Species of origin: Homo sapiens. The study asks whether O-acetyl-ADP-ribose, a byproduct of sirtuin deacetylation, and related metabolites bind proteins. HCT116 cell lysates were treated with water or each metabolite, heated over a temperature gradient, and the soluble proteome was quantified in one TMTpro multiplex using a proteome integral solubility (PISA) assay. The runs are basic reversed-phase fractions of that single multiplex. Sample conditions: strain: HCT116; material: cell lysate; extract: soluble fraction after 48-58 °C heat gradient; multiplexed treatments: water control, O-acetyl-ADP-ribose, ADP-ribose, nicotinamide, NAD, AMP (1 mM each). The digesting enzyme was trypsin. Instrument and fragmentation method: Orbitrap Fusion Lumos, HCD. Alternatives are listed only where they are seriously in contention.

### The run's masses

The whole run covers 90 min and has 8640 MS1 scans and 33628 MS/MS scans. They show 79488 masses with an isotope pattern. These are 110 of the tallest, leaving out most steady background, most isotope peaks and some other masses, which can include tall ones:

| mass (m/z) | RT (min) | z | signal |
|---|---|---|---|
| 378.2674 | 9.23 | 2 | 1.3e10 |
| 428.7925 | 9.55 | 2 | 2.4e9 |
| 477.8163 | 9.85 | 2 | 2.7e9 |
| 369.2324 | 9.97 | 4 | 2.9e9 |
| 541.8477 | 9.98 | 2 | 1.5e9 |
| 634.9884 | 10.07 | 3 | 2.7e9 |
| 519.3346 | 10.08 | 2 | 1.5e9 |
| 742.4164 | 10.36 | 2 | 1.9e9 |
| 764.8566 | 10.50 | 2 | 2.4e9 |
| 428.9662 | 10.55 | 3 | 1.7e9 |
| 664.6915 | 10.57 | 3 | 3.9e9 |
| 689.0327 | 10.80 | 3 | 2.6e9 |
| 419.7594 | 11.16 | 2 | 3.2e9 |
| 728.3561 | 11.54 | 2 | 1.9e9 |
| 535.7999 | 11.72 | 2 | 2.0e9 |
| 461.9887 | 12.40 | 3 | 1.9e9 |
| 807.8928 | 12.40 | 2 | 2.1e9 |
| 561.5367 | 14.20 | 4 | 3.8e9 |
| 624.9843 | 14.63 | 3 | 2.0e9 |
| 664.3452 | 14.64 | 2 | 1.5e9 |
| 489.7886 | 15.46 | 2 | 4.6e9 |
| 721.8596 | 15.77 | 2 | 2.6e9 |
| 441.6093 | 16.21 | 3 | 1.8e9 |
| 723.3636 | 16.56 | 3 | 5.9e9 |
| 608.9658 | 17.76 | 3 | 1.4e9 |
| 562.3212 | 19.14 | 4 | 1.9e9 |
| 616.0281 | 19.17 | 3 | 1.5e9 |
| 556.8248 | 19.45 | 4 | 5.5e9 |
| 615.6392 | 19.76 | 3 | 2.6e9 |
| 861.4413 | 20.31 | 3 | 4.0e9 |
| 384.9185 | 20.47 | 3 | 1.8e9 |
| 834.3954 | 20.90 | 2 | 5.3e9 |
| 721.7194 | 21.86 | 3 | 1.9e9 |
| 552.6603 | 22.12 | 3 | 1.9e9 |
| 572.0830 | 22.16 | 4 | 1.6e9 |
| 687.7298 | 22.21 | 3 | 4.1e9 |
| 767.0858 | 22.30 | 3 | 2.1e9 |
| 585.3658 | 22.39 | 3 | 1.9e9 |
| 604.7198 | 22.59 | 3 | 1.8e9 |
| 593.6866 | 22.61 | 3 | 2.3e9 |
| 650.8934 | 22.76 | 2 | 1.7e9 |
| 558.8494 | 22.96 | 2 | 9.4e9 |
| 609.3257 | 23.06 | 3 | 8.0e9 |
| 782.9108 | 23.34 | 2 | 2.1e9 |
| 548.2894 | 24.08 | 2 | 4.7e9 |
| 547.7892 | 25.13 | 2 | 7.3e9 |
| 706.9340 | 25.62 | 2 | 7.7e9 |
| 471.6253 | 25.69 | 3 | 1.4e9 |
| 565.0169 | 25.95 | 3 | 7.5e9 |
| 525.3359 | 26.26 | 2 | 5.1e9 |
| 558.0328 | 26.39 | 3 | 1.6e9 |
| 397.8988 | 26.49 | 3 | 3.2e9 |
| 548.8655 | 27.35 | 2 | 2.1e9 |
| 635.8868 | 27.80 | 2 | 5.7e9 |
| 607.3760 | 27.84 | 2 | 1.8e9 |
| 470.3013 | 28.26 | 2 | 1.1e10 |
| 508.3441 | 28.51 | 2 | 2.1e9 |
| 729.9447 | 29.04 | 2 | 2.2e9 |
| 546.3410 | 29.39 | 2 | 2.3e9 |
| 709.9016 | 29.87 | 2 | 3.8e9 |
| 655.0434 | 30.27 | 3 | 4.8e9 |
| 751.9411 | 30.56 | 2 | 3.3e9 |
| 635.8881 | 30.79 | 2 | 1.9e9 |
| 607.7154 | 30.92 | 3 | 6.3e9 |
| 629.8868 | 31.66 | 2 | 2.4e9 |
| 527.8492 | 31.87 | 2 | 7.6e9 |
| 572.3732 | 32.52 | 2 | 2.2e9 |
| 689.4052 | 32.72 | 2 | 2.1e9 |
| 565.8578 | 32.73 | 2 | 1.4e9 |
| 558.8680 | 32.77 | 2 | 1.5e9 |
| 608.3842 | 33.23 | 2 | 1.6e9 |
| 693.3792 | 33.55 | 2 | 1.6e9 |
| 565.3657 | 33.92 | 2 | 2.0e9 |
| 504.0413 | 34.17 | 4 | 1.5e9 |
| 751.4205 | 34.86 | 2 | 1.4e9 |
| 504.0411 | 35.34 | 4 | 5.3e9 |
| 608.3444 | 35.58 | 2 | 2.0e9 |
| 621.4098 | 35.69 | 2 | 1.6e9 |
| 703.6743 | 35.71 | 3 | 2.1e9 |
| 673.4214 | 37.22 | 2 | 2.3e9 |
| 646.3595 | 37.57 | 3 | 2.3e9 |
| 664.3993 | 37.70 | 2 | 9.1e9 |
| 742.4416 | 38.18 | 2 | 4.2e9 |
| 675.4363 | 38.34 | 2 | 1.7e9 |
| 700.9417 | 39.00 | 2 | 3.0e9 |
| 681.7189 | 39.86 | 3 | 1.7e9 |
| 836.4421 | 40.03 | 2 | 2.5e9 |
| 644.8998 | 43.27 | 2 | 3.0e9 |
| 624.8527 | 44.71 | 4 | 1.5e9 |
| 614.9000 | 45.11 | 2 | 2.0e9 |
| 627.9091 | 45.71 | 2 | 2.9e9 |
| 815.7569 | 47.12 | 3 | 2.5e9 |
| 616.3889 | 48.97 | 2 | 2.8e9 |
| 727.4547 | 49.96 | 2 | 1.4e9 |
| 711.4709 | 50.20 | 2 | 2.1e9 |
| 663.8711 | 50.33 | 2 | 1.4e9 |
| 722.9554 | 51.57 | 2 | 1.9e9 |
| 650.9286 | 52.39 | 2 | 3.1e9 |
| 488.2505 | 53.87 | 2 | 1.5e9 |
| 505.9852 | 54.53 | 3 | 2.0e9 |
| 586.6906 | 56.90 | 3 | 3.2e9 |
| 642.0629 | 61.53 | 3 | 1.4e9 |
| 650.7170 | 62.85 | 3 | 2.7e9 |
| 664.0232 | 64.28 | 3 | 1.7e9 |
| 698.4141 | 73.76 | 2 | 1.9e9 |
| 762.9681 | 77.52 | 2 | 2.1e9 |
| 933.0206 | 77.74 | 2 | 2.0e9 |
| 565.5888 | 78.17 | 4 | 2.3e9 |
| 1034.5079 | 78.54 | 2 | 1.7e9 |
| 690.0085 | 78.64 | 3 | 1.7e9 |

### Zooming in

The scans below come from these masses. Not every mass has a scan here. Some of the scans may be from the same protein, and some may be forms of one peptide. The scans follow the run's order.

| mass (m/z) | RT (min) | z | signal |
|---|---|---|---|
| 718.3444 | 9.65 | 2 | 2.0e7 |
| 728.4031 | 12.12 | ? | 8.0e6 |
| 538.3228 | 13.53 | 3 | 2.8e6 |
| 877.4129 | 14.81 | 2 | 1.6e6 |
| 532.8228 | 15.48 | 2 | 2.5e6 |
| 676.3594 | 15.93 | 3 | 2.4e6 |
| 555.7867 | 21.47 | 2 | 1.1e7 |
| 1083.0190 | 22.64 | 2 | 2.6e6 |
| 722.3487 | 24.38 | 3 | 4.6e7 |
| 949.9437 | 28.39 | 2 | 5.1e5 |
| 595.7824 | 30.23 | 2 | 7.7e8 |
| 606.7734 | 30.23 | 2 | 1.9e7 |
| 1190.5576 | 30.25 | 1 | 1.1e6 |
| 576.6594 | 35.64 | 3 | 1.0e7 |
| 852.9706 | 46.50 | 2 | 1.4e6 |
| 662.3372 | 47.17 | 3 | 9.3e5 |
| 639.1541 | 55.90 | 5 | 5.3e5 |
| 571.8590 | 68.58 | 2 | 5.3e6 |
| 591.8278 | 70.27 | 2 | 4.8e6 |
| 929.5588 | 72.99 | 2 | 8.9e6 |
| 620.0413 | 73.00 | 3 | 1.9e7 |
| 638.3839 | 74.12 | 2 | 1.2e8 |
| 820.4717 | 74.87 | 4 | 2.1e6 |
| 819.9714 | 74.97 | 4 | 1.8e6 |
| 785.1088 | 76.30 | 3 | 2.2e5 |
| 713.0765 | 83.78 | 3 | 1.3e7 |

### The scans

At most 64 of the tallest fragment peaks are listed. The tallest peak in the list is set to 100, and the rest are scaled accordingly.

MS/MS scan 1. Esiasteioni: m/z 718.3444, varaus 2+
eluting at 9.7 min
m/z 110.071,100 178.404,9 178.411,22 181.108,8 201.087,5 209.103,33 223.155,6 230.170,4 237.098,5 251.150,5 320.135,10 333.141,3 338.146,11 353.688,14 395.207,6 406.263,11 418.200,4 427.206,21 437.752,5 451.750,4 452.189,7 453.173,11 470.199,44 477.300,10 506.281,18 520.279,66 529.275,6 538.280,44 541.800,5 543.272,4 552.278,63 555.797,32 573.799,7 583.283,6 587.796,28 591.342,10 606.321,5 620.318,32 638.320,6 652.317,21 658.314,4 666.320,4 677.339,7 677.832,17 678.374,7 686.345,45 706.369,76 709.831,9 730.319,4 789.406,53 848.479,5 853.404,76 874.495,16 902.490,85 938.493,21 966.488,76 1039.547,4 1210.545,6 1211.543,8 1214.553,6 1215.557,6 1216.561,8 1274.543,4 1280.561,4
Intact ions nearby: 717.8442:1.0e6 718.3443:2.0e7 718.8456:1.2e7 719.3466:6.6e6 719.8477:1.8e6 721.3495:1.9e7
Annotated peaks: 333.141 [y3]; 470.199 [y4]; 583.283 [y5]; 730.319 [y6]; 406.263 [b1]; 477.300 [b2]; 591.342 [b3]; 706.369 [b4]; 853.404 [b5]; 966.488 [b6]; 552.278 [b7++]; 587.796 [b8++]; 652.317 [b9++]; 452.189 [y4-H2O]; 453.173 [y4-NH3]; 666.320 [y6-CH4SO]; 789.406 [b5-CH4SO]; 902.490 [b6-CH4SO]; 1039.547 [b7-CH4SO]; 543.272 [b7-H2O++]; 678.374 [a4]; 938.493 [a6]; 686.345 [parent-CH4SO++]; 709.831 [parent-NH3++]; 181.108 [HA-CO internal]; 201.087 [AE internal]; 209.103 [HA internal]; 223.155 [IH-CO internal]; 251.150 [IH internal]; 320.135 [HAE-H2O internal]; 338.146 [HAE internal]; 110.071 [Imm-H]
Sequence: [TMTpro]-TANDM[Oxidation]IHAEN [very high, 99%]

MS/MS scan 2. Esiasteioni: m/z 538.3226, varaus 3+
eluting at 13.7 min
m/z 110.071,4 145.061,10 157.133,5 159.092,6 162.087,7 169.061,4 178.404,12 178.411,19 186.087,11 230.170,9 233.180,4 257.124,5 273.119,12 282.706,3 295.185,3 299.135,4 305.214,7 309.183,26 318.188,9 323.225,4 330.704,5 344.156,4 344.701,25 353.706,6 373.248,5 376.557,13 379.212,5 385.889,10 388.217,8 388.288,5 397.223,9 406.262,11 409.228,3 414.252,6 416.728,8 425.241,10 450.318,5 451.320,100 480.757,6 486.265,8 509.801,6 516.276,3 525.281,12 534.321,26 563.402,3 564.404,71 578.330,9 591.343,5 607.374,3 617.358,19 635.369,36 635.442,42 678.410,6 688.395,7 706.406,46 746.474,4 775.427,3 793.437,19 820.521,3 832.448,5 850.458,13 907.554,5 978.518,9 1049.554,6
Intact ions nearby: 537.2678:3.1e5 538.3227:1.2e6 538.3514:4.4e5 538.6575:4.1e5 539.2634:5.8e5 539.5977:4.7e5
Annotated peaks: 451.320 [y1]; 564.404 [y2]; 282.706 [y2++]; 635.442 [y3]; 820.521 [y5]; 907.554 [y6]; 406.262 [b1]; 534.321 [b2]; 635.369 [b3]; 706.406 [b4]; 793.437 [b5]; 850.458 [b6]; 978.518 [b7]; 1049.554 [b8]; 746.474 [y4-NH3]; 617.358 [b3-H2O]; 688.395 [b4-H2O]; 775.427 [b5-H2O]; 832.448 [b6-H2O]; 607.374 [a3]; 678.410 [a4]; 145.061 [SG internal]; 186.087 [GQ internal]; 257.124 [GQA internal]; 273.119 [SGQ internal]; 344.156 [ASGQ internal]; 305.214 [tag ion]
Sequence: [TMTpro]-TQTASGQALK[TMTpro] [very high, 99%]

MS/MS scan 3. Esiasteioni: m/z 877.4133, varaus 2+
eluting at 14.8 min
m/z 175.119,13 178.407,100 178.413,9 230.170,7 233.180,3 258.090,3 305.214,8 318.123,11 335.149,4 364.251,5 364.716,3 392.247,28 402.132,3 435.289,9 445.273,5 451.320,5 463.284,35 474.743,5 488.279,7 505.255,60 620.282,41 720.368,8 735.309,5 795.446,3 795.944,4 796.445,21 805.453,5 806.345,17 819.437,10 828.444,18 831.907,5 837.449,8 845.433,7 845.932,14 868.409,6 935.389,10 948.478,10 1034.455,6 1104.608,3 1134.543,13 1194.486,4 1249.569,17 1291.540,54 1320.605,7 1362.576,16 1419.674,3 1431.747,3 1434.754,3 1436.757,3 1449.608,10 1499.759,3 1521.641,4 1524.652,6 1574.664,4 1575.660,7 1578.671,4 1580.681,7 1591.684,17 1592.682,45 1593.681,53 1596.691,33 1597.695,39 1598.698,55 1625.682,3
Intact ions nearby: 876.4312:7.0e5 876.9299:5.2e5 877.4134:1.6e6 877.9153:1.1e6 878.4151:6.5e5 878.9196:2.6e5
Annotated peaks: 175.119 [y1]; 335.149 [y2]; 505.255 [y4]; 620.282 [y5]; 735.309 [y6]; 806.345 [y7]; 935.389 [y8]; 1034.455 [y9]; 1194.486 [y10]; 1291.540 [y11]; 1362.576 [y12]; 392.247 [b1]; 463.284 [b2]; 720.368 [b4]; 819.437 [b5]; 948.478 [b6]; 1134.543 [b8]; 1249.569 [b9]; 1320.605 [b10]; 1419.674 [b11]; 318.123 [y2-NH3]; 445.273 [b2-H2O]; 364.251 [a1]; 435.289 [a2]; 868.409 [parent-H2O++]; 258.090 [PC[Carbamidomethyl] internal]; 305.214 [tag ion]
Sequence: [TMTpro]-SAPC[Carbamidomethyl]VEADDAVC[Carbamidomethyl]R [very high, 99%]

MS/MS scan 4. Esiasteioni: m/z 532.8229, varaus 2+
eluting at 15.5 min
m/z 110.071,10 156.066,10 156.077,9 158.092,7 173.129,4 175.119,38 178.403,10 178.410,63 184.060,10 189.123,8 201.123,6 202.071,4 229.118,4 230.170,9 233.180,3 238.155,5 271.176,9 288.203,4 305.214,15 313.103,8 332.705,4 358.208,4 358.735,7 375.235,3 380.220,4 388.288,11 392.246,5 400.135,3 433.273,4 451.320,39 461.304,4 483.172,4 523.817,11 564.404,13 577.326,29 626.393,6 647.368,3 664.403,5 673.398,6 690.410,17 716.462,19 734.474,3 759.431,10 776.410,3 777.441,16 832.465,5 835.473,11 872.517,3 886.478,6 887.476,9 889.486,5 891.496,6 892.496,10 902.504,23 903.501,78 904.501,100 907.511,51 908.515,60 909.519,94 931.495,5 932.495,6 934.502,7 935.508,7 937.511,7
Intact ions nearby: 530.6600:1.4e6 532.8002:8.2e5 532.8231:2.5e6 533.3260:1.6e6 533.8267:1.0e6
Annotated peaks: 175.119 [y1]; 288.203 [y2]; 375.235 [y3]; 673.398 [y6]; 392.246 [b1]; 577.326 [b3]; 690.410 [b4]; 777.441 [b5]; 158.092 [y1-NH3]; 271.176 [y2-NH3]; 358.208 [y3-NH3]; 759.431 [b5-H2O]; 872.517 [b6-H2O]; 523.817 [parent-H2O++]; 305.214 [tag ion]
Sequence: [TMTpro]-SGQLSLR [very high, 98%]

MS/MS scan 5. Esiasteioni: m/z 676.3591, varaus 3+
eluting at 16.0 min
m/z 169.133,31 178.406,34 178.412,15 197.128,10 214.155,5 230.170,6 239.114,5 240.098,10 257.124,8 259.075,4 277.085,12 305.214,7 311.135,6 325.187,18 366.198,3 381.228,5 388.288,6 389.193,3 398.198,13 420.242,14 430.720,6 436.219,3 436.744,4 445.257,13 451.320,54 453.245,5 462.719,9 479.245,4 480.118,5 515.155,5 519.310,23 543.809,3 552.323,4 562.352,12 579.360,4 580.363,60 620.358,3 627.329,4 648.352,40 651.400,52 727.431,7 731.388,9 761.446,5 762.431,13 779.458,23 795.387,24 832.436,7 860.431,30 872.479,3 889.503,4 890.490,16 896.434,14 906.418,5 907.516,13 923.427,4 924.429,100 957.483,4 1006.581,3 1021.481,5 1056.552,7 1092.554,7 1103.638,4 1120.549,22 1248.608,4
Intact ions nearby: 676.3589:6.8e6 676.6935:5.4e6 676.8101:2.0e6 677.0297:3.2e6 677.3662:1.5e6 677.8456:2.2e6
Annotated peaks: 451.320 [y1]; 580.363 [y2]; 651.400 [y3]; 779.458 [y4]; 907.516 [y5]; 1006.581 [y6]; 1103.638 [y7]; 552.323 [y7++]; 420.242 [b1]; 519.310 [b2]; 648.352 [b3]; 795.387 [b4]; 924.429 [b5]; 1021.481 [b6]; 1120.549 [b7]; 1248.608 [b8]; 562.352 [y2-H2O]; 761.446 [y4-H2O]; 762.431 [y4-NH3]; 381.228 [y4-H2O++]; 889.503 [y5-H2O]; 890.490 [y5-NH3]; 445.257 [y5-H2O++]; 543.809 [y7-NH3++]; 731.388 [b4-CH4SO]; 860.431 [b5-CH4SO]; 906.418 [b5-H2O]; 957.483 [b6-CH4SO]; 1056.552 [b7-CH4SO]; 620.358 [a3]; 896.434 [a5]; 1092.554 [a7]; 169.133 [PV-CO internal]; 197.128 [PV internal]; 257.124 [QQ internal]; 259.075 [EM[Oxidation]-H2O internal]; 277.085 [EM[Oxidation] internal]; 325.187 [PVQ internal]; 453.245 [PVQQ internal]; 305.214 [tag ion]
Sequence: [TMTpro]-DVEM[Oxidation]EPVQQAEK[TMTpro] [very high, 99%]

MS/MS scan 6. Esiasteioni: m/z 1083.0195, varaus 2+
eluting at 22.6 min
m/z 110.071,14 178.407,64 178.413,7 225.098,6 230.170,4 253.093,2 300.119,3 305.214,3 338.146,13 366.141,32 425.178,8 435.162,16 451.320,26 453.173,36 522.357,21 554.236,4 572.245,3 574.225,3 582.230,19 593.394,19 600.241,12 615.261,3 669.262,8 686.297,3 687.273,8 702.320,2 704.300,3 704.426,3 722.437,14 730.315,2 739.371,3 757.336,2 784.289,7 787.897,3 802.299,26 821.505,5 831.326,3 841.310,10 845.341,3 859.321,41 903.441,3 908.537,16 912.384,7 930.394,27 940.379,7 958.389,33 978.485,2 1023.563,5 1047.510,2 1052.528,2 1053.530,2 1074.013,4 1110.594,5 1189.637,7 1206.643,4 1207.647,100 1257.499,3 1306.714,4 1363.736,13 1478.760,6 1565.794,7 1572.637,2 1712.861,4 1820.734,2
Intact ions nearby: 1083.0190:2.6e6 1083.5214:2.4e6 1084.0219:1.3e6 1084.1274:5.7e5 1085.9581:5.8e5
Annotated peaks: 451.320 [y1]; 522.357 [y2]; 593.394 [y3]; 722.437 [y4]; 821.505 [y5]; 908.537 [y6]; 1023.563 [y7]; 1110.594 [y8]; 1207.647 [y9]; 1306.714 [y10]; 1363.736 [y11]; 1478.760 [y12]; 1565.794 [y13]; 1712.861 [y14]; 366.141 [b3]; 453.173 [b4]; 600.241 [b5]; 687.273 [b6]; 802.299 [b7]; 859.321 [b8]; 958.389 [b9]; 1257.499 [b12]; 1572.637 [b15]; 704.426 [y4-H2O]; 1189.637 [y9-H2O]; 435.162 [b4-H2O]; 582.230 [b5-H2O]; 669.262 [b6-H2O]; 784.289 [b7-H2O]; 841.310 [b8-H2O]; 940.379 [b9-H2O]; 338.146 [a3]; 425.178 [a4]; 572.245 [a5]; 831.326 [a8]; 930.394 [a9]; 1074.013 [parent-H2O++]; 225.098 [HS internal]; 253.093 [DH internal]; 300.119 [PSD internal]; 615.261 [PSDSVE internal]; 110.071 [Imm-H]; 305.214 [tag ion]
Sequence: [Acetyl]-ADHSFSDGVPSDSVEAAK[TMTpro] [very high, 99%]

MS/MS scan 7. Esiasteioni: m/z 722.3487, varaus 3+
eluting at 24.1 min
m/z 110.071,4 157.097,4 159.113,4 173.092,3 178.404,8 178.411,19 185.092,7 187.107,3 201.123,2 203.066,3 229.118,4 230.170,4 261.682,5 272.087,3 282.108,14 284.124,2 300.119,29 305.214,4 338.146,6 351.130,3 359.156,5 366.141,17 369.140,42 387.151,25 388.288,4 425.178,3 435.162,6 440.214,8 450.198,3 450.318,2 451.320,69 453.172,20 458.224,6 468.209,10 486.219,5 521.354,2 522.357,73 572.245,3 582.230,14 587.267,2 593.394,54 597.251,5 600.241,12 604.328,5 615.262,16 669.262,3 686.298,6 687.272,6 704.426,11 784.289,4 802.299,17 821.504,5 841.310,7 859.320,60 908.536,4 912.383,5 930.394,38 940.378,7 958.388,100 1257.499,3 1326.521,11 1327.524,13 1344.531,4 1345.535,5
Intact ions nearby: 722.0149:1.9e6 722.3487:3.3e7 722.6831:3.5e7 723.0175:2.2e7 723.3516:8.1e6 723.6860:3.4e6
The same neutral mass as scan 6, in a different charge state, but 2 min later. Recurring here: that scan's b8, b9, b12, y1, y2, y3, y5 and y6.
Annotated peaks: 451.320 [y1]; 522.357 [y2]; 261.682 [y2++]; 593.394 [y3]; 821.504 [y5]; 908.536 [y6]; 604.328 [y9++]; 366.141 [b3]; 453.172 [b4]; 600.241 [b5]; 687.272 [b6]; 802.299 [b7]; 859.320 [b8]; 958.388 [b9]; 1257.499 [b12]; 1344.531 [b13]; 704.426 [y4-H2O]; 435.162 [b4-H2O]; 582.230 [b5-H2O]; 669.262 [b6-H2O]; 784.289 [b7-H2O]; 841.310 [b8-H2O]; 940.378 [b9-H2O]; 1326.521 [b13-H2O]; 338.146 [a3]; 425.178 [a4]; 572.245 [a5]; 930.394 [a9]; 157.097 [GV internal]; 159.113 [SV-CO internal]; 185.092 [PS internal]; 187.107 [SV internal]; 201.123 [VE-CO internal]; 203.066 [SD internal]; 229.118 [VE internal]; 282.108 [PSD-H2O internal]; 300.119 [PSD internal]; 359.156 [SDGV internal]; 387.151 [PSDS internal]; 486.219 [PSDSV internal]; 615.262 [PSDSVE internal]; 110.071 [Imm-H]; 305.214 [tag ion]; 1327.524 [b13-H2O isotope]; 1345.535 [b13 isotope]
Sequence: [Acetyl]-ADHSFSDGVPSDSVEAAK[TMTpro] [very high, 99%]

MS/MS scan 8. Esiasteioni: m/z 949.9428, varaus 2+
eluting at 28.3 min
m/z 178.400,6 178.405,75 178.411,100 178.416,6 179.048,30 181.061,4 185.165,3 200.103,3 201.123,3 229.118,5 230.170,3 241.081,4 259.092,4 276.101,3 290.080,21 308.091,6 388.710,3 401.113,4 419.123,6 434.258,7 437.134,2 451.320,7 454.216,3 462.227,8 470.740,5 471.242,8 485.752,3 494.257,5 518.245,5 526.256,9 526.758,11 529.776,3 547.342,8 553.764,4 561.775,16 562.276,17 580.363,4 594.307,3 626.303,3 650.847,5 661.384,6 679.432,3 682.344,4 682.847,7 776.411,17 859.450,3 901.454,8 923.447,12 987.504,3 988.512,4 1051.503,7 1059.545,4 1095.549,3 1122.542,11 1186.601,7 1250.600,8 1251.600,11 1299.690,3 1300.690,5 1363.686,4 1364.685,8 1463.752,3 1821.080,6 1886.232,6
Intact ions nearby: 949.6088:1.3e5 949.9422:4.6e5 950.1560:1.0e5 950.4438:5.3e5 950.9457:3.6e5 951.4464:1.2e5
Annotated peaks: 179.048 [y1]; 308.091 [y2]; 437.134 [y3]; 434.258 [b1]; 547.342 [b2]; 661.384 [b3]; 776.411 [b4]; 923.447 [b5]; 1051.503 [b6]; 1122.542 [b7]; 1250.600 [b8]; 1363.686 [b9]; 290.080 [y2-H2O]; 419.123 [y3-H2O]; 859.450 [b5-CH4SO]; 987.504 [b6-CH4SO]; 1186.601 [b8-CH4SO]; 1299.690 [b9-CH4SO]; 471.242 [LVEE internal]; 1251.600 [b8 isotope]
Sequence: [TMTpro]-ELNDM[Oxidation]QAQLVEEC[Carbamidomethyl] [very high, 99%]

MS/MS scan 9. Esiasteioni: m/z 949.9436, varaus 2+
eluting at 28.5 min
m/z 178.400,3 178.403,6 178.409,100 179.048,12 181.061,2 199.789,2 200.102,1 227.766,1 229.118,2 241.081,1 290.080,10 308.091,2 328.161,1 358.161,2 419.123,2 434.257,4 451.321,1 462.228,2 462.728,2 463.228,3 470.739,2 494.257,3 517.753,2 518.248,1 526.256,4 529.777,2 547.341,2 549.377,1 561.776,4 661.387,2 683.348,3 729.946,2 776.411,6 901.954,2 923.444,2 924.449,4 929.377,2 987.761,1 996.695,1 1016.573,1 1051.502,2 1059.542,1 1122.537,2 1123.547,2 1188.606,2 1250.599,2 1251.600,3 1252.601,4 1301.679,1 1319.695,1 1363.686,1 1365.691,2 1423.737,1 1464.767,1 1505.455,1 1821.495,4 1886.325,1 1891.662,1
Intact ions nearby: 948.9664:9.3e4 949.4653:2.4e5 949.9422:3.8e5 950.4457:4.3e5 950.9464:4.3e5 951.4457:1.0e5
Same precursor as scan 8 and at about the same time. The peaks in common include that scan's b4, b5, b6, b7, b8, b9, y1 and y2.
Annotated peaks: 179.048 [y1]; 308.091 [y2]; 434.257 [b1]; 547.341 [b2]; 661.387 [b3]; 776.411 [b4]; 923.444 [b5]; 1051.502 [b6]; 1122.537 [b7]; 1250.599 [b8]; 1363.686 [b9]; 290.080 [y2-H2O]; 419.123 [y3-H2O]; 328.161 [QAQ internal]; 358.161 [VEE internal]; 1123.547 [b7 isotope]
Sequence: [TMTpro]-ELNDM[Oxidation]QAQLVEEC[Carbamidomethyl] [very high, 99%]

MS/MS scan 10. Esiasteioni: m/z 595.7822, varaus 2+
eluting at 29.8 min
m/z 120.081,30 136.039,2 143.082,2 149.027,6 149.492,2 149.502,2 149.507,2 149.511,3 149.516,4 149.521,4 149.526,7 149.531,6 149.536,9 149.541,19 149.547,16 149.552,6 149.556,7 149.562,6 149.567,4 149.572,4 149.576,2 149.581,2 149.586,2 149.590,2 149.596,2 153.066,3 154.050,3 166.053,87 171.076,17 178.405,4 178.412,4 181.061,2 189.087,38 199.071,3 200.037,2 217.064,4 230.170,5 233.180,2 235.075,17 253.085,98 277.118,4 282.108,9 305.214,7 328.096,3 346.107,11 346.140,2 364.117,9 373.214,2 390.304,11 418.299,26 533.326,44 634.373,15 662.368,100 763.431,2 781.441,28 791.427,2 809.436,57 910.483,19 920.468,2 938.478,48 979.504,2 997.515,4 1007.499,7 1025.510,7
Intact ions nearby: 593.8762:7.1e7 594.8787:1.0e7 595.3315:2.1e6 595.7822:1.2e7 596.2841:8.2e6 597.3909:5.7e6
Annotated peaks: 166.053 [y1]; 253.085 [y2]; 418.299 [b1]; 533.326 [b2]; 662.368 [b3]; 809.436 [b4]; 938.478 [b5]; 1025.510 [b6]; 189.087 [y2-CH4SO]; 235.075 [y2-H2O]; 364.117 [y3-H2O]; 791.427 [b4-H2O]; 920.468 [b5-H2O]; 1007.499 [b6-H2O]; 390.304 [a1]; 634.373 [a3]; 781.441 [a4]; 910.483 [a5]; 997.515 [a6]; 277.118 [EF internal]; 120.081 [Imm-F]; 305.214 [tag ion]
Sequence: [TMTpro]-IDEFESM[Oxidation] [very high, 99%]

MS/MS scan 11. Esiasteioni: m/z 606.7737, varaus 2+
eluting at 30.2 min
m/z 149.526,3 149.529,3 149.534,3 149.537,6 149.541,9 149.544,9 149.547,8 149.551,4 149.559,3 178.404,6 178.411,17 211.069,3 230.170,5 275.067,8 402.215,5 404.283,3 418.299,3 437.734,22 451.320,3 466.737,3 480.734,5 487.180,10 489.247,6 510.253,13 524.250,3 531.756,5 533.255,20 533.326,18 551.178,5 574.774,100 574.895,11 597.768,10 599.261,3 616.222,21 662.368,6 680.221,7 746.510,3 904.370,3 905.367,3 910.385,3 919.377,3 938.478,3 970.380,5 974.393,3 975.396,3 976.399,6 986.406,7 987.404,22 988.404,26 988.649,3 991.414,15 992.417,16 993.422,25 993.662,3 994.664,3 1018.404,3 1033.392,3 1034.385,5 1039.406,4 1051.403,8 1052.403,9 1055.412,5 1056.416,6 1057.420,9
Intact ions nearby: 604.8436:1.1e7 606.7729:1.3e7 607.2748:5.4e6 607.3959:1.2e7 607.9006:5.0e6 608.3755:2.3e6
Annotated peaks: -
Sequence: no reliable match

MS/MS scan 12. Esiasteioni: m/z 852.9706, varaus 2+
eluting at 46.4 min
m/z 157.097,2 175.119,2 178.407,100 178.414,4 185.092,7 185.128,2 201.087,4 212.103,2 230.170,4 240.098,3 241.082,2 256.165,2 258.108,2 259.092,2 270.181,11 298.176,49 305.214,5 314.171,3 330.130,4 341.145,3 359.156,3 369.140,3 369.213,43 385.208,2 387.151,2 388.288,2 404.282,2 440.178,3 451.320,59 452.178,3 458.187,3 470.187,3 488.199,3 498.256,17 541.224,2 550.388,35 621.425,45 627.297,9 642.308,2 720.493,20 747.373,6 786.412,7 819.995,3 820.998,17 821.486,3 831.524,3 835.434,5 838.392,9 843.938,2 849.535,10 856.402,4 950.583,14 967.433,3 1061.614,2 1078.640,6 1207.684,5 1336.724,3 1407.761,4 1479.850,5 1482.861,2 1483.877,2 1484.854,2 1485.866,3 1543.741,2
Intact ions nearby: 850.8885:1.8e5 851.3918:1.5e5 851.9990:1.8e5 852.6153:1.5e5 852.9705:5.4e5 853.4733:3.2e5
Annotated peaks: 451.320 [y1]; 550.388 [y2]; 621.425 [y3]; 720.493 [y4]; 849.535 [y5]; 950.583 [y6]; 1078.640 [y7]; 1207.684 [y8]; 1336.724 [y9]; 1407.761 [y10]; 185.092 [b2]; 298.176 [b3]; 369.213 [b4]; 498.256 [b5]; 627.297 [b6]; 856.402 [b8]; 831.524 [y5-H2O]; 1061.614 [y7-NH3]; 838.392 [b8-H2O]; 967.433 [b9-H2O]; 157.097 [a2]; 270.181 [a3]; 185.128 [AL internal]; 201.087 [AE internal]; 240.098 [EQ-H2O internal]; 241.082 [EE-H2O internal]; 256.165 [ALA internal]; 258.108 [EQ internal]; 259.092 [EE internal]; 314.171 [LAE internal]; 330.130 [AEE internal]; 341.145 [EQT-H2O internal]; 359.156 [EQT internal]; 369.140 [EEQ-H2O internal]; 385.208 [ALAE internal]; 387.151 [EEQ internal]; 458.187 [AEEQ internal]; 488.199 [EEQT internal]; 305.214 [tag ion]
Sequence: [Acetyl]-AALAEEQTEVAVK[TMTpro] [very high, 99%]

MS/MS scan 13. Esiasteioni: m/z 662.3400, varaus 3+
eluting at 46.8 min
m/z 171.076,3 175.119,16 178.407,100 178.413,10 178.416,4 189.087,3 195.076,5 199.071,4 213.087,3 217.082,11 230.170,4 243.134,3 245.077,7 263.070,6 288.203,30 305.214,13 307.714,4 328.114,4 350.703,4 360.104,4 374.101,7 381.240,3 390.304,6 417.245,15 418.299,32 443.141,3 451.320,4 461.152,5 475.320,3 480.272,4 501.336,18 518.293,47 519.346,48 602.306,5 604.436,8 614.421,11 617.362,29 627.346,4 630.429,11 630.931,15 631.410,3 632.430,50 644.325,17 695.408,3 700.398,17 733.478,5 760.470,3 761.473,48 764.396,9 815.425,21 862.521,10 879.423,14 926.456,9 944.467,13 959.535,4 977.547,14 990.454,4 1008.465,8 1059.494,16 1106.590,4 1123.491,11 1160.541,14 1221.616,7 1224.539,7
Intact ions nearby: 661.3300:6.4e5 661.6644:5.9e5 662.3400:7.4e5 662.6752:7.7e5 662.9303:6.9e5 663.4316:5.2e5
Annotated peaks: 175.119 [y1]; 288.203 [y2]; 417.245 [y3]; 518.293 [y4]; 617.362 [y5]; 764.396 [y6]; 879.423 [y7]; 1008.465 [y8]; 1123.491 [y9]; 1224.539 [y10]; 418.299 [b1]; 519.346 [b2]; 632.430 [b3]; 761.473 [b4]; 862.521 [b5]; 977.547 [b6]; 1106.590 [b7]; 1221.616 [b8]; 700.398 [y6-CH4SO]; 815.425 [y7-CH4SO]; 944.467 [y8-CH4SO]; 990.454 [y8-H2O]; 1059.494 [y9-CH4SO]; 1160.541 [y10-CH4SO]; 501.336 [b2-H2O]; 614.421 [b3-H2O]; 959.535 [b6-H2O]; 390.304 [a1]; 604.436 [a3]; 733.478 [a4]; 189.087 [TD-CO internal]; 199.071 [TD-H2O internal]; 217.082 [TD internal]; 243.134 [LE internal]; 245.077 [DE internal]; 263.070 [DM[Oxidation] internal]; 360.104 [DED internal]; 461.152 [TDED internal]; 305.214 [tag ion]
Sequence: [TMTpro]-ITLETDEDM[Oxidation]VTEIR [very high, 99%]

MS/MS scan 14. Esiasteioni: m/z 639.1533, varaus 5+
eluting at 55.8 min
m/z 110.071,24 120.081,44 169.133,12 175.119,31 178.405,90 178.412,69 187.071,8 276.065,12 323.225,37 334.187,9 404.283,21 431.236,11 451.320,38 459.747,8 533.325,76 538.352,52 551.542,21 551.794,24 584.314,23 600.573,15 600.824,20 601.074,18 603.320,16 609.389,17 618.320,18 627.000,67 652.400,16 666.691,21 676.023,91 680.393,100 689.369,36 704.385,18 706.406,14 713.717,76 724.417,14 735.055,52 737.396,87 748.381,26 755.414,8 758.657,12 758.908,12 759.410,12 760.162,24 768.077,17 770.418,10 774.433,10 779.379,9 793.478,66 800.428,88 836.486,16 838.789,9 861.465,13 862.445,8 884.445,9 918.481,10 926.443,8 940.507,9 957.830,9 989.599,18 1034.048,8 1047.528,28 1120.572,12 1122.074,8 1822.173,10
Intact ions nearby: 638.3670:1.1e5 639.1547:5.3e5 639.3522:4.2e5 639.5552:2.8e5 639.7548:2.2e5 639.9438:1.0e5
Annotated peaks: -
Sequence: no confident match

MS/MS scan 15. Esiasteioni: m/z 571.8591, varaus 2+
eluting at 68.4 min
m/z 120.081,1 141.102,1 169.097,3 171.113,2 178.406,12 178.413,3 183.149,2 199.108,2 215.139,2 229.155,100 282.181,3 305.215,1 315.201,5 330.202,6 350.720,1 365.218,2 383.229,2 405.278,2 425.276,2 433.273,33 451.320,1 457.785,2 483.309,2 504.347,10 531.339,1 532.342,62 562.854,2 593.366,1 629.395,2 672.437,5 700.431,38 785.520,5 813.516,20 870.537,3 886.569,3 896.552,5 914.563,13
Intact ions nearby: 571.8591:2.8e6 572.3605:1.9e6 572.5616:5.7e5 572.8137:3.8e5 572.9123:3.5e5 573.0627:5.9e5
Annotated peaks: 229.155 [y2]; 330.202 [y3]; 433.273 [b1]; 532.342 [b2]; 629.395 [b3]; 700.431 [b4]; 813.516 [b5]; 914.563 [b6]; 425.276 [y4-H2O]; 593.366 [y6-H2O]; 896.552 [b6-H2O]; 405.278 [a1]; 504.347 [a2]; 672.437 [a4]; 785.520 [a5]; 886.569 [a6]; 562.854 [parent-H2O++]; 141.102 [PA-CO internal]; 169.097 [PA internal]; 171.113 [TP-CO internal]; 199.108 [TP internal]; 215.139 [LT internal]; 282.181 [PAL internal]; 383.229 [PALT internal]; 305.215 [tag ion]
Sequence: [TMTpro]-QVPALTPL [very high, 99%]

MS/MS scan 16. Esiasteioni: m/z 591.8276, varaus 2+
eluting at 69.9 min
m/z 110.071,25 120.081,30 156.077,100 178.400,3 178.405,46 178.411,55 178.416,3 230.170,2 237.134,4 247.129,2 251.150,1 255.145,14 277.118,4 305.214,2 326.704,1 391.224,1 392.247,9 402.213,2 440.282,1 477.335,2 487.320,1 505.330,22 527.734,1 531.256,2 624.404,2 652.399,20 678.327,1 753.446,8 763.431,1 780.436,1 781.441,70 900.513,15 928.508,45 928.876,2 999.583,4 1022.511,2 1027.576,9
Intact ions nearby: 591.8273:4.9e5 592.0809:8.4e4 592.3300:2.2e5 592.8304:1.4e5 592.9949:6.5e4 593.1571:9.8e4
Annotated peaks: -
Sequence: not identified

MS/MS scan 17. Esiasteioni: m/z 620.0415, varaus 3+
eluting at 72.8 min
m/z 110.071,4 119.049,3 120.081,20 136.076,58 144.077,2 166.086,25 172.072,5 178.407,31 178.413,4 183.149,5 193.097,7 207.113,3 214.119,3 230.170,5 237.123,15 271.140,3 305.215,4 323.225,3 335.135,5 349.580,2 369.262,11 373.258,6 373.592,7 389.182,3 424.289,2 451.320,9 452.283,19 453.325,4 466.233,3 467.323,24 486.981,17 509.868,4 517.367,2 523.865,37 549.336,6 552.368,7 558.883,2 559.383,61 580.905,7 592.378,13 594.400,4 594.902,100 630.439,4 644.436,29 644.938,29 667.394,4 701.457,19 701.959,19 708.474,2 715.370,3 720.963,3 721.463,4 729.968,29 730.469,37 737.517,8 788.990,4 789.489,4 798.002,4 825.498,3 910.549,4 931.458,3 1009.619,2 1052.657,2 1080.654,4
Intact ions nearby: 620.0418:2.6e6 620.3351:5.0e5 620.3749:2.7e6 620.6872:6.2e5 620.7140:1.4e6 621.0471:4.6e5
Annotated peaks: 166.086 [y1]; 237.123 [y2]; 737.517 [b1]; 369.262 [b1++]; 467.323 [b3++]; 523.865 [b4++]; 559.383 [b5++]; 594.902 [b6++]; 644.436 [b7++]; 701.457 [b8++]; 729.968 [b9++]; 720.963 [b9-H2O++]; 144.077 [NG-CO internal]; 172.072 [NG internal]; 214.119 [VN internal]; 271.140 [VNG internal]; 335.135 [NGY internal]; 452.283 [PVIAA internal]; 120.081 [Imm-F]; 136.076 [Imm-Y]; 305.215 [tag ion]; 644.938 [b7++ isotope]; 701.959 [b8++ isotope]; 721.463 [b9-H2O++ isotope]; 730.469 [b9++ isotope]
Sequence: [TMTpro]-K[TMTpro]PVIAAVNGYAF [very high, 99%]

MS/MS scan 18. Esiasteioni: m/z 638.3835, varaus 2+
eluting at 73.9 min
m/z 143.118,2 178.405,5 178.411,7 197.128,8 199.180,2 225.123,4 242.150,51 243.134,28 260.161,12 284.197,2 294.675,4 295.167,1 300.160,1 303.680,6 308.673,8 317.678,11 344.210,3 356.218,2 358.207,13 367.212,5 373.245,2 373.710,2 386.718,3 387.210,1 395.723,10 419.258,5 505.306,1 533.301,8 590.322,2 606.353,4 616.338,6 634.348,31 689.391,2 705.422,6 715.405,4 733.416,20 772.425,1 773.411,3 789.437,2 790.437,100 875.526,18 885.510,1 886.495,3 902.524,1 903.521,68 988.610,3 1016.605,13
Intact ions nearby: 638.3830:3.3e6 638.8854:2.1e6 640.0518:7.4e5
Annotated peaks: 260.161 [y2]; 373.245 [y3]; 419.258 [b1]; 533.301 [b2]; 634.348 [b3]; 733.416 [b4]; 790.437 [b5]; 903.521 [b6]; 1016.605 [b7]; 242.150 [y2-H2O]; 243.134 [y2-NH3]; 356.218 [y3-NH3]; 616.338 [b3-H2O]; 715.405 [b4-H2O]; 772.425 [b5-H2O]; 773.411 [b5-NH3]; 885.510 [b6-H2O]; 886.495 [b6-NH3]; 505.306 [a2]; 606.353 [a3]; 705.422 [a4]; 875.526 [a6]; 988.610 [a7]; 284.197 [GLI internal]
Sequence: [TMTpro]-NNTVGLIQL [very high, 99%]

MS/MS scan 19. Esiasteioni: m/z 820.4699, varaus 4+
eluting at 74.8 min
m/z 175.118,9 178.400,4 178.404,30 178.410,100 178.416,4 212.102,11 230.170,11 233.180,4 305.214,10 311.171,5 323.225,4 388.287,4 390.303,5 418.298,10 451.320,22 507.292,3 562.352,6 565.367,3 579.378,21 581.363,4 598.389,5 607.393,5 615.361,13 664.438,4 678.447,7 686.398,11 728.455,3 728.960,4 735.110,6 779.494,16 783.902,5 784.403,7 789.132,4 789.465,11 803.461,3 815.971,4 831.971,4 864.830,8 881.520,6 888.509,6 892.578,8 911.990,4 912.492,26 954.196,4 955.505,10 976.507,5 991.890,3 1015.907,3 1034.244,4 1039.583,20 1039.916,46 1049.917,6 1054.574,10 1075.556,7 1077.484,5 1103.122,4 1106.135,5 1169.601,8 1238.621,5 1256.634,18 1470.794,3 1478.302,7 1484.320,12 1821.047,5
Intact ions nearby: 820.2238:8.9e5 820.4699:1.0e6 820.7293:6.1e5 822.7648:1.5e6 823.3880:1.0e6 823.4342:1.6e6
Annotated peaks: 175.118 [y1]; 615.361 [y5]; 686.398 [y6]; 912.492 [y8]; 1075.556 [y9]; 418.298 [b1]; 581.363 [b2]; 607.393 [b5++]; 728.455 [b7++]; 789.132 [b12+++]; 598.389 [b5-H2O++]; 390.303 [a1]; 305.214 [tag ion]; 728.960 [b7++ isotope]; 789.465 [b12+++ isotope]
Sequence: [TMTpro]-IYSLK[TMTpro]IEC[Carbamidomethyl]GPK[TMTpro]YPEAPPFVR selected as M+2 [high, 90%]

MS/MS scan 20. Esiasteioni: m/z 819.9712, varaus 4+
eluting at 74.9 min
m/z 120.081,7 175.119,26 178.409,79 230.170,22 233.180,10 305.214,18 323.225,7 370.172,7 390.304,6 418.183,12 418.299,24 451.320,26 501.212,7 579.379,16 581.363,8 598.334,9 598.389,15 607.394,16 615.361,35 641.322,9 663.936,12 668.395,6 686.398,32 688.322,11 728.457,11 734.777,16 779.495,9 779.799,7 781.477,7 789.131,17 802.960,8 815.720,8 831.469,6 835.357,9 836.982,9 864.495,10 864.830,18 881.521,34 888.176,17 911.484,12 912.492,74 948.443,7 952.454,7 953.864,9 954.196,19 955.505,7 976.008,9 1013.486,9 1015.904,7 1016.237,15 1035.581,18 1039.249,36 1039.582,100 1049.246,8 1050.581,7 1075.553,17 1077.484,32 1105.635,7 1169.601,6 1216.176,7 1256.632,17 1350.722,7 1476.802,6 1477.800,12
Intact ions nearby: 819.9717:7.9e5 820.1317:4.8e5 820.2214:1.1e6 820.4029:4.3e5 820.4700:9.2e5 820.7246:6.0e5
Annotated peaks: 175.119 [y1]; 615.361 [y5]; 686.398 [y6]; 912.492 [y8]; 1075.553 [y9]; 802.960 [y11++]; 831.469 [y12++]; 911.484 [y13++]; 976.008 [y14++]; 953.864 [y19+++]; 418.299 [b1]; 581.363 [b2]; 668.395 [b3]; 781.477 [b4]; 607.394 [b5++]; 663.936 [b6++]; 728.457 [b7++]; 836.982 [b9++]; 734.777 [b11+++]; 789.131 [b12+++]; 864.495 [b14+++]; 888.176 [b15+++]; 598.334 [y5-NH3]; 598.389 [b5-H2O++]; 390.304 [a1]; 815.720 [parent-NH3++++]; 120.081 [Imm-F]; 305.214 [tag ion]; 864.830 [b14+++ isotope]; 954.196 [y19+++ isotope]
Sequence: [TMTpro]-IYSLK[TMTpro]IEC[Carbamidomethyl]GPK[TMTpro]YPEAPPFVR [very high, 99%]

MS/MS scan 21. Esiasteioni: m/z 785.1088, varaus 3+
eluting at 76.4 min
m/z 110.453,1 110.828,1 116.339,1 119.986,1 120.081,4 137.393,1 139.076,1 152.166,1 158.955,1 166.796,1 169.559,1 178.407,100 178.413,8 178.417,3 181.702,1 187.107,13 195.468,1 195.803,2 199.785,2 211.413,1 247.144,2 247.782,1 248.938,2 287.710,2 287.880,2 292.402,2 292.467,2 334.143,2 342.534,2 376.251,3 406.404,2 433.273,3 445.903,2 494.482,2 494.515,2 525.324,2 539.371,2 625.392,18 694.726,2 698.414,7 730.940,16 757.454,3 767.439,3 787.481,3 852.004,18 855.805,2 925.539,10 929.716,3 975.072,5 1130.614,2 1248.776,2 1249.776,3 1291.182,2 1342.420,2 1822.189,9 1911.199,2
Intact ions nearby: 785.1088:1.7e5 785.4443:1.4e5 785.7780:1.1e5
Annotated peaks: -
Sequence: unknown

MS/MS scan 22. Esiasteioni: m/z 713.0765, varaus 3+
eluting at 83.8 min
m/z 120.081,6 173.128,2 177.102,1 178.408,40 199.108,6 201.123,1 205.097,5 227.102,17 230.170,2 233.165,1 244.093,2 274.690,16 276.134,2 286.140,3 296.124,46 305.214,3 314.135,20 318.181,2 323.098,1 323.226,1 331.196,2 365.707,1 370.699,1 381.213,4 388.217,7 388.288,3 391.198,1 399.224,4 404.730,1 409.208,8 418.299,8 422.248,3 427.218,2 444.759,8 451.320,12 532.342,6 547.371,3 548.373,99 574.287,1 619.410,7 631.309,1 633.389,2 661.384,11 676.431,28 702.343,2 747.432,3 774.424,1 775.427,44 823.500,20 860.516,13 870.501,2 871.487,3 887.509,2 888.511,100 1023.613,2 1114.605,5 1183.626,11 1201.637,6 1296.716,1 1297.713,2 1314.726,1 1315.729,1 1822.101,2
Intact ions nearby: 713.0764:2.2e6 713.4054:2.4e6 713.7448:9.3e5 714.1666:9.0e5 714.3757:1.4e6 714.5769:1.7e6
Annotated peaks: 451.320 [y1]; 548.373 [y2]; 274.690 [y2++]; 619.410 [y3]; 676.431 [y4]; 823.500 [y5]; 1023.613 [y7]; 418.299 [b1]; 532.342 [b2]; 661.384 [b3]; 775.427 [b4]; 888.511 [b5]; 1114.605 [b7]; 1201.637 [b8]; 1314.726 [b9]; 870.501 [b5-H2O]; 871.487 [b5-NH3]; 1183.626 [b8-H2O]; 1296.716 [b9-H2O]; 633.389 [a3]; 747.432 [a4]; 860.516 [a5]; 173.128 [SI-CO internal]; 177.102 [FG-CO internal]; 199.108 [PE-CO internal]; 201.123 [SI internal]; 205.097 [FG internal]; 227.102 [PE internal]; 244.093 [NE internal]; 276.134 [FGA internal]; 296.124 [PES-H2O internal]; 314.135 [PES internal]; 318.181 [IFG internal]; 427.218 [LPES internal]; 574.287 [PESIF internal]; 631.309 [PESIFG internal]; 120.081 [Imm-F]; 305.214 [tag ion]; 1297.713 [b9-H2O isotope]; 1315.729 [b9 isotope]
Sequence: [TMTpro]-LNENLPESIFGAPK[TMTpro] [very high, 99%]

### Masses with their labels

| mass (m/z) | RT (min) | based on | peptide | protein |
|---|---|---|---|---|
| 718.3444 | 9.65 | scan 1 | [TMTpro]-TANDM[Oxidation]IHAEN | MSN |
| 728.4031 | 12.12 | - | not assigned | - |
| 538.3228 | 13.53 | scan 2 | [TMTpro]-TQTASGQALK[TMTpro] | NGFR |
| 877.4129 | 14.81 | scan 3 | [TMTpro]-SAPC[Carbamidomethyl]VEADDAVC[Carbamidomethyl]R | NGFR |
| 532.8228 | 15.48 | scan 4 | [TMTpro]-SGQLSLR | HLCS |
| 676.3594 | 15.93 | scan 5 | [TMTpro]-DVEM[Oxidation]EPVQQAEK[TMTpro] | ROCK1 |
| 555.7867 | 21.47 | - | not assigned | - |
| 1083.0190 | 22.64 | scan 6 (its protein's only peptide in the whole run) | [Acetyl]-ADHSFSDGVPSDSVEAAK[TMTpro] | NAP1L4 (rests on one peptide) |
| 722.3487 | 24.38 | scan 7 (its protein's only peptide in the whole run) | [Acetyl]-ADHSFSDGVPSDSVEAAK[TMTpro] | NAP1L4 (rests on one peptide) |
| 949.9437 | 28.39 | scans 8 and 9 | [TMTpro]-ELNDM[Oxidation]QAQLVEEC[Carbamidomethyl] | ROCK1 |
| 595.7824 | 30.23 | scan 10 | [TMTpro]-IDEFESM[Oxidation] | MSN (or a close relative) |
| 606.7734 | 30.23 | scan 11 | not assigned | - |
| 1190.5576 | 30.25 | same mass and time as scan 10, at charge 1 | [TMTpro]-IDEFESM[Oxidation] | MSN (or a close relative) |
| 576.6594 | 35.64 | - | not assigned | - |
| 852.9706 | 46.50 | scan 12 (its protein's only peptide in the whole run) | [Acetyl]-AALAEEQTEVAVK[TMTpro] | TAF5 (rests on one peptide) |
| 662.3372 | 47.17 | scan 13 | [TMTpro]-ITLETDEDM[Oxidation]VTEIR | SF3B3 |
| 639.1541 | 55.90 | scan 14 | not assigned | - |
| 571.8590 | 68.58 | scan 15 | [TMTpro]-QVPALTPL | HLCS |
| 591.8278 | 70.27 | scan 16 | not assigned | - |
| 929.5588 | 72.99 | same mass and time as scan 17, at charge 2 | [TMTpro]-K[TMTpro]PVIAAVNGYAF | ECHS1 |
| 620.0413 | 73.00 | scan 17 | [TMTpro]-K[TMTpro]PVIAAVNGYAF | ECHS1 |
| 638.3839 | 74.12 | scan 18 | [TMTpro]-NNTVGLIQL | ECHS1 |
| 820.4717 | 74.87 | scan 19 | [TMTpro]-IYSLK[TMTpro]IEC[Carbamidomethyl]GPK[TMTpro]YPEAPPFVR selected as M+2 | UBE2V1 |
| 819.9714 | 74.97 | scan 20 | [TMTpro]-IYSLK[TMTpro]IEC[Carbamidomethyl]GPK[TMTpro]YPEAPPFVR | UBE2V1 |
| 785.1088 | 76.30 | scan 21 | not assigned | - |
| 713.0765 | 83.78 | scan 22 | [TMTpro]-LNENLPESIFGAPK[TMTpro] | SF3B3 |

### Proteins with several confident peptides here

- Scans 1 and 10: 2 peptides of Moesin (MSN, P26038). These scans cover residues 539-548 and 571-577 of its 577 residues. 1 of the peptides could also come from a close relative.
- Scans 2 and 3: 2 peptides of Tumor necrosis factor receptor superfamily member 16 (NGFR, P08138). These scans cover residues 96-108 and 321-330 of its 427 residues.
- Scans 4 and 15: 2 peptides of Biotin--protein ligase (HLCS, P50747). These scans cover residues 379-386 and 415-421 of its 726 residues.
- Scans 5, 8 and 9: 2 peptides of Rho-associated protein kinase 1 (ROCK1, Q13464). These scans cover residues 1058-1070 and 1209-1220 of its 1354 residues.
- Scans 13 and 22: 2 peptides of Splicing factor 3B subunit 3 (SF3B3, Q15393). These scans cover residues 313-326 and 843-856 of its 1217 residues.
- Scans 17 and 18: 2 peptides of Enoyl-CoA hydratase, mitochondrial (ECHS1, P30084). These scans cover residues 44-52 and 128-139 of its 290 residues.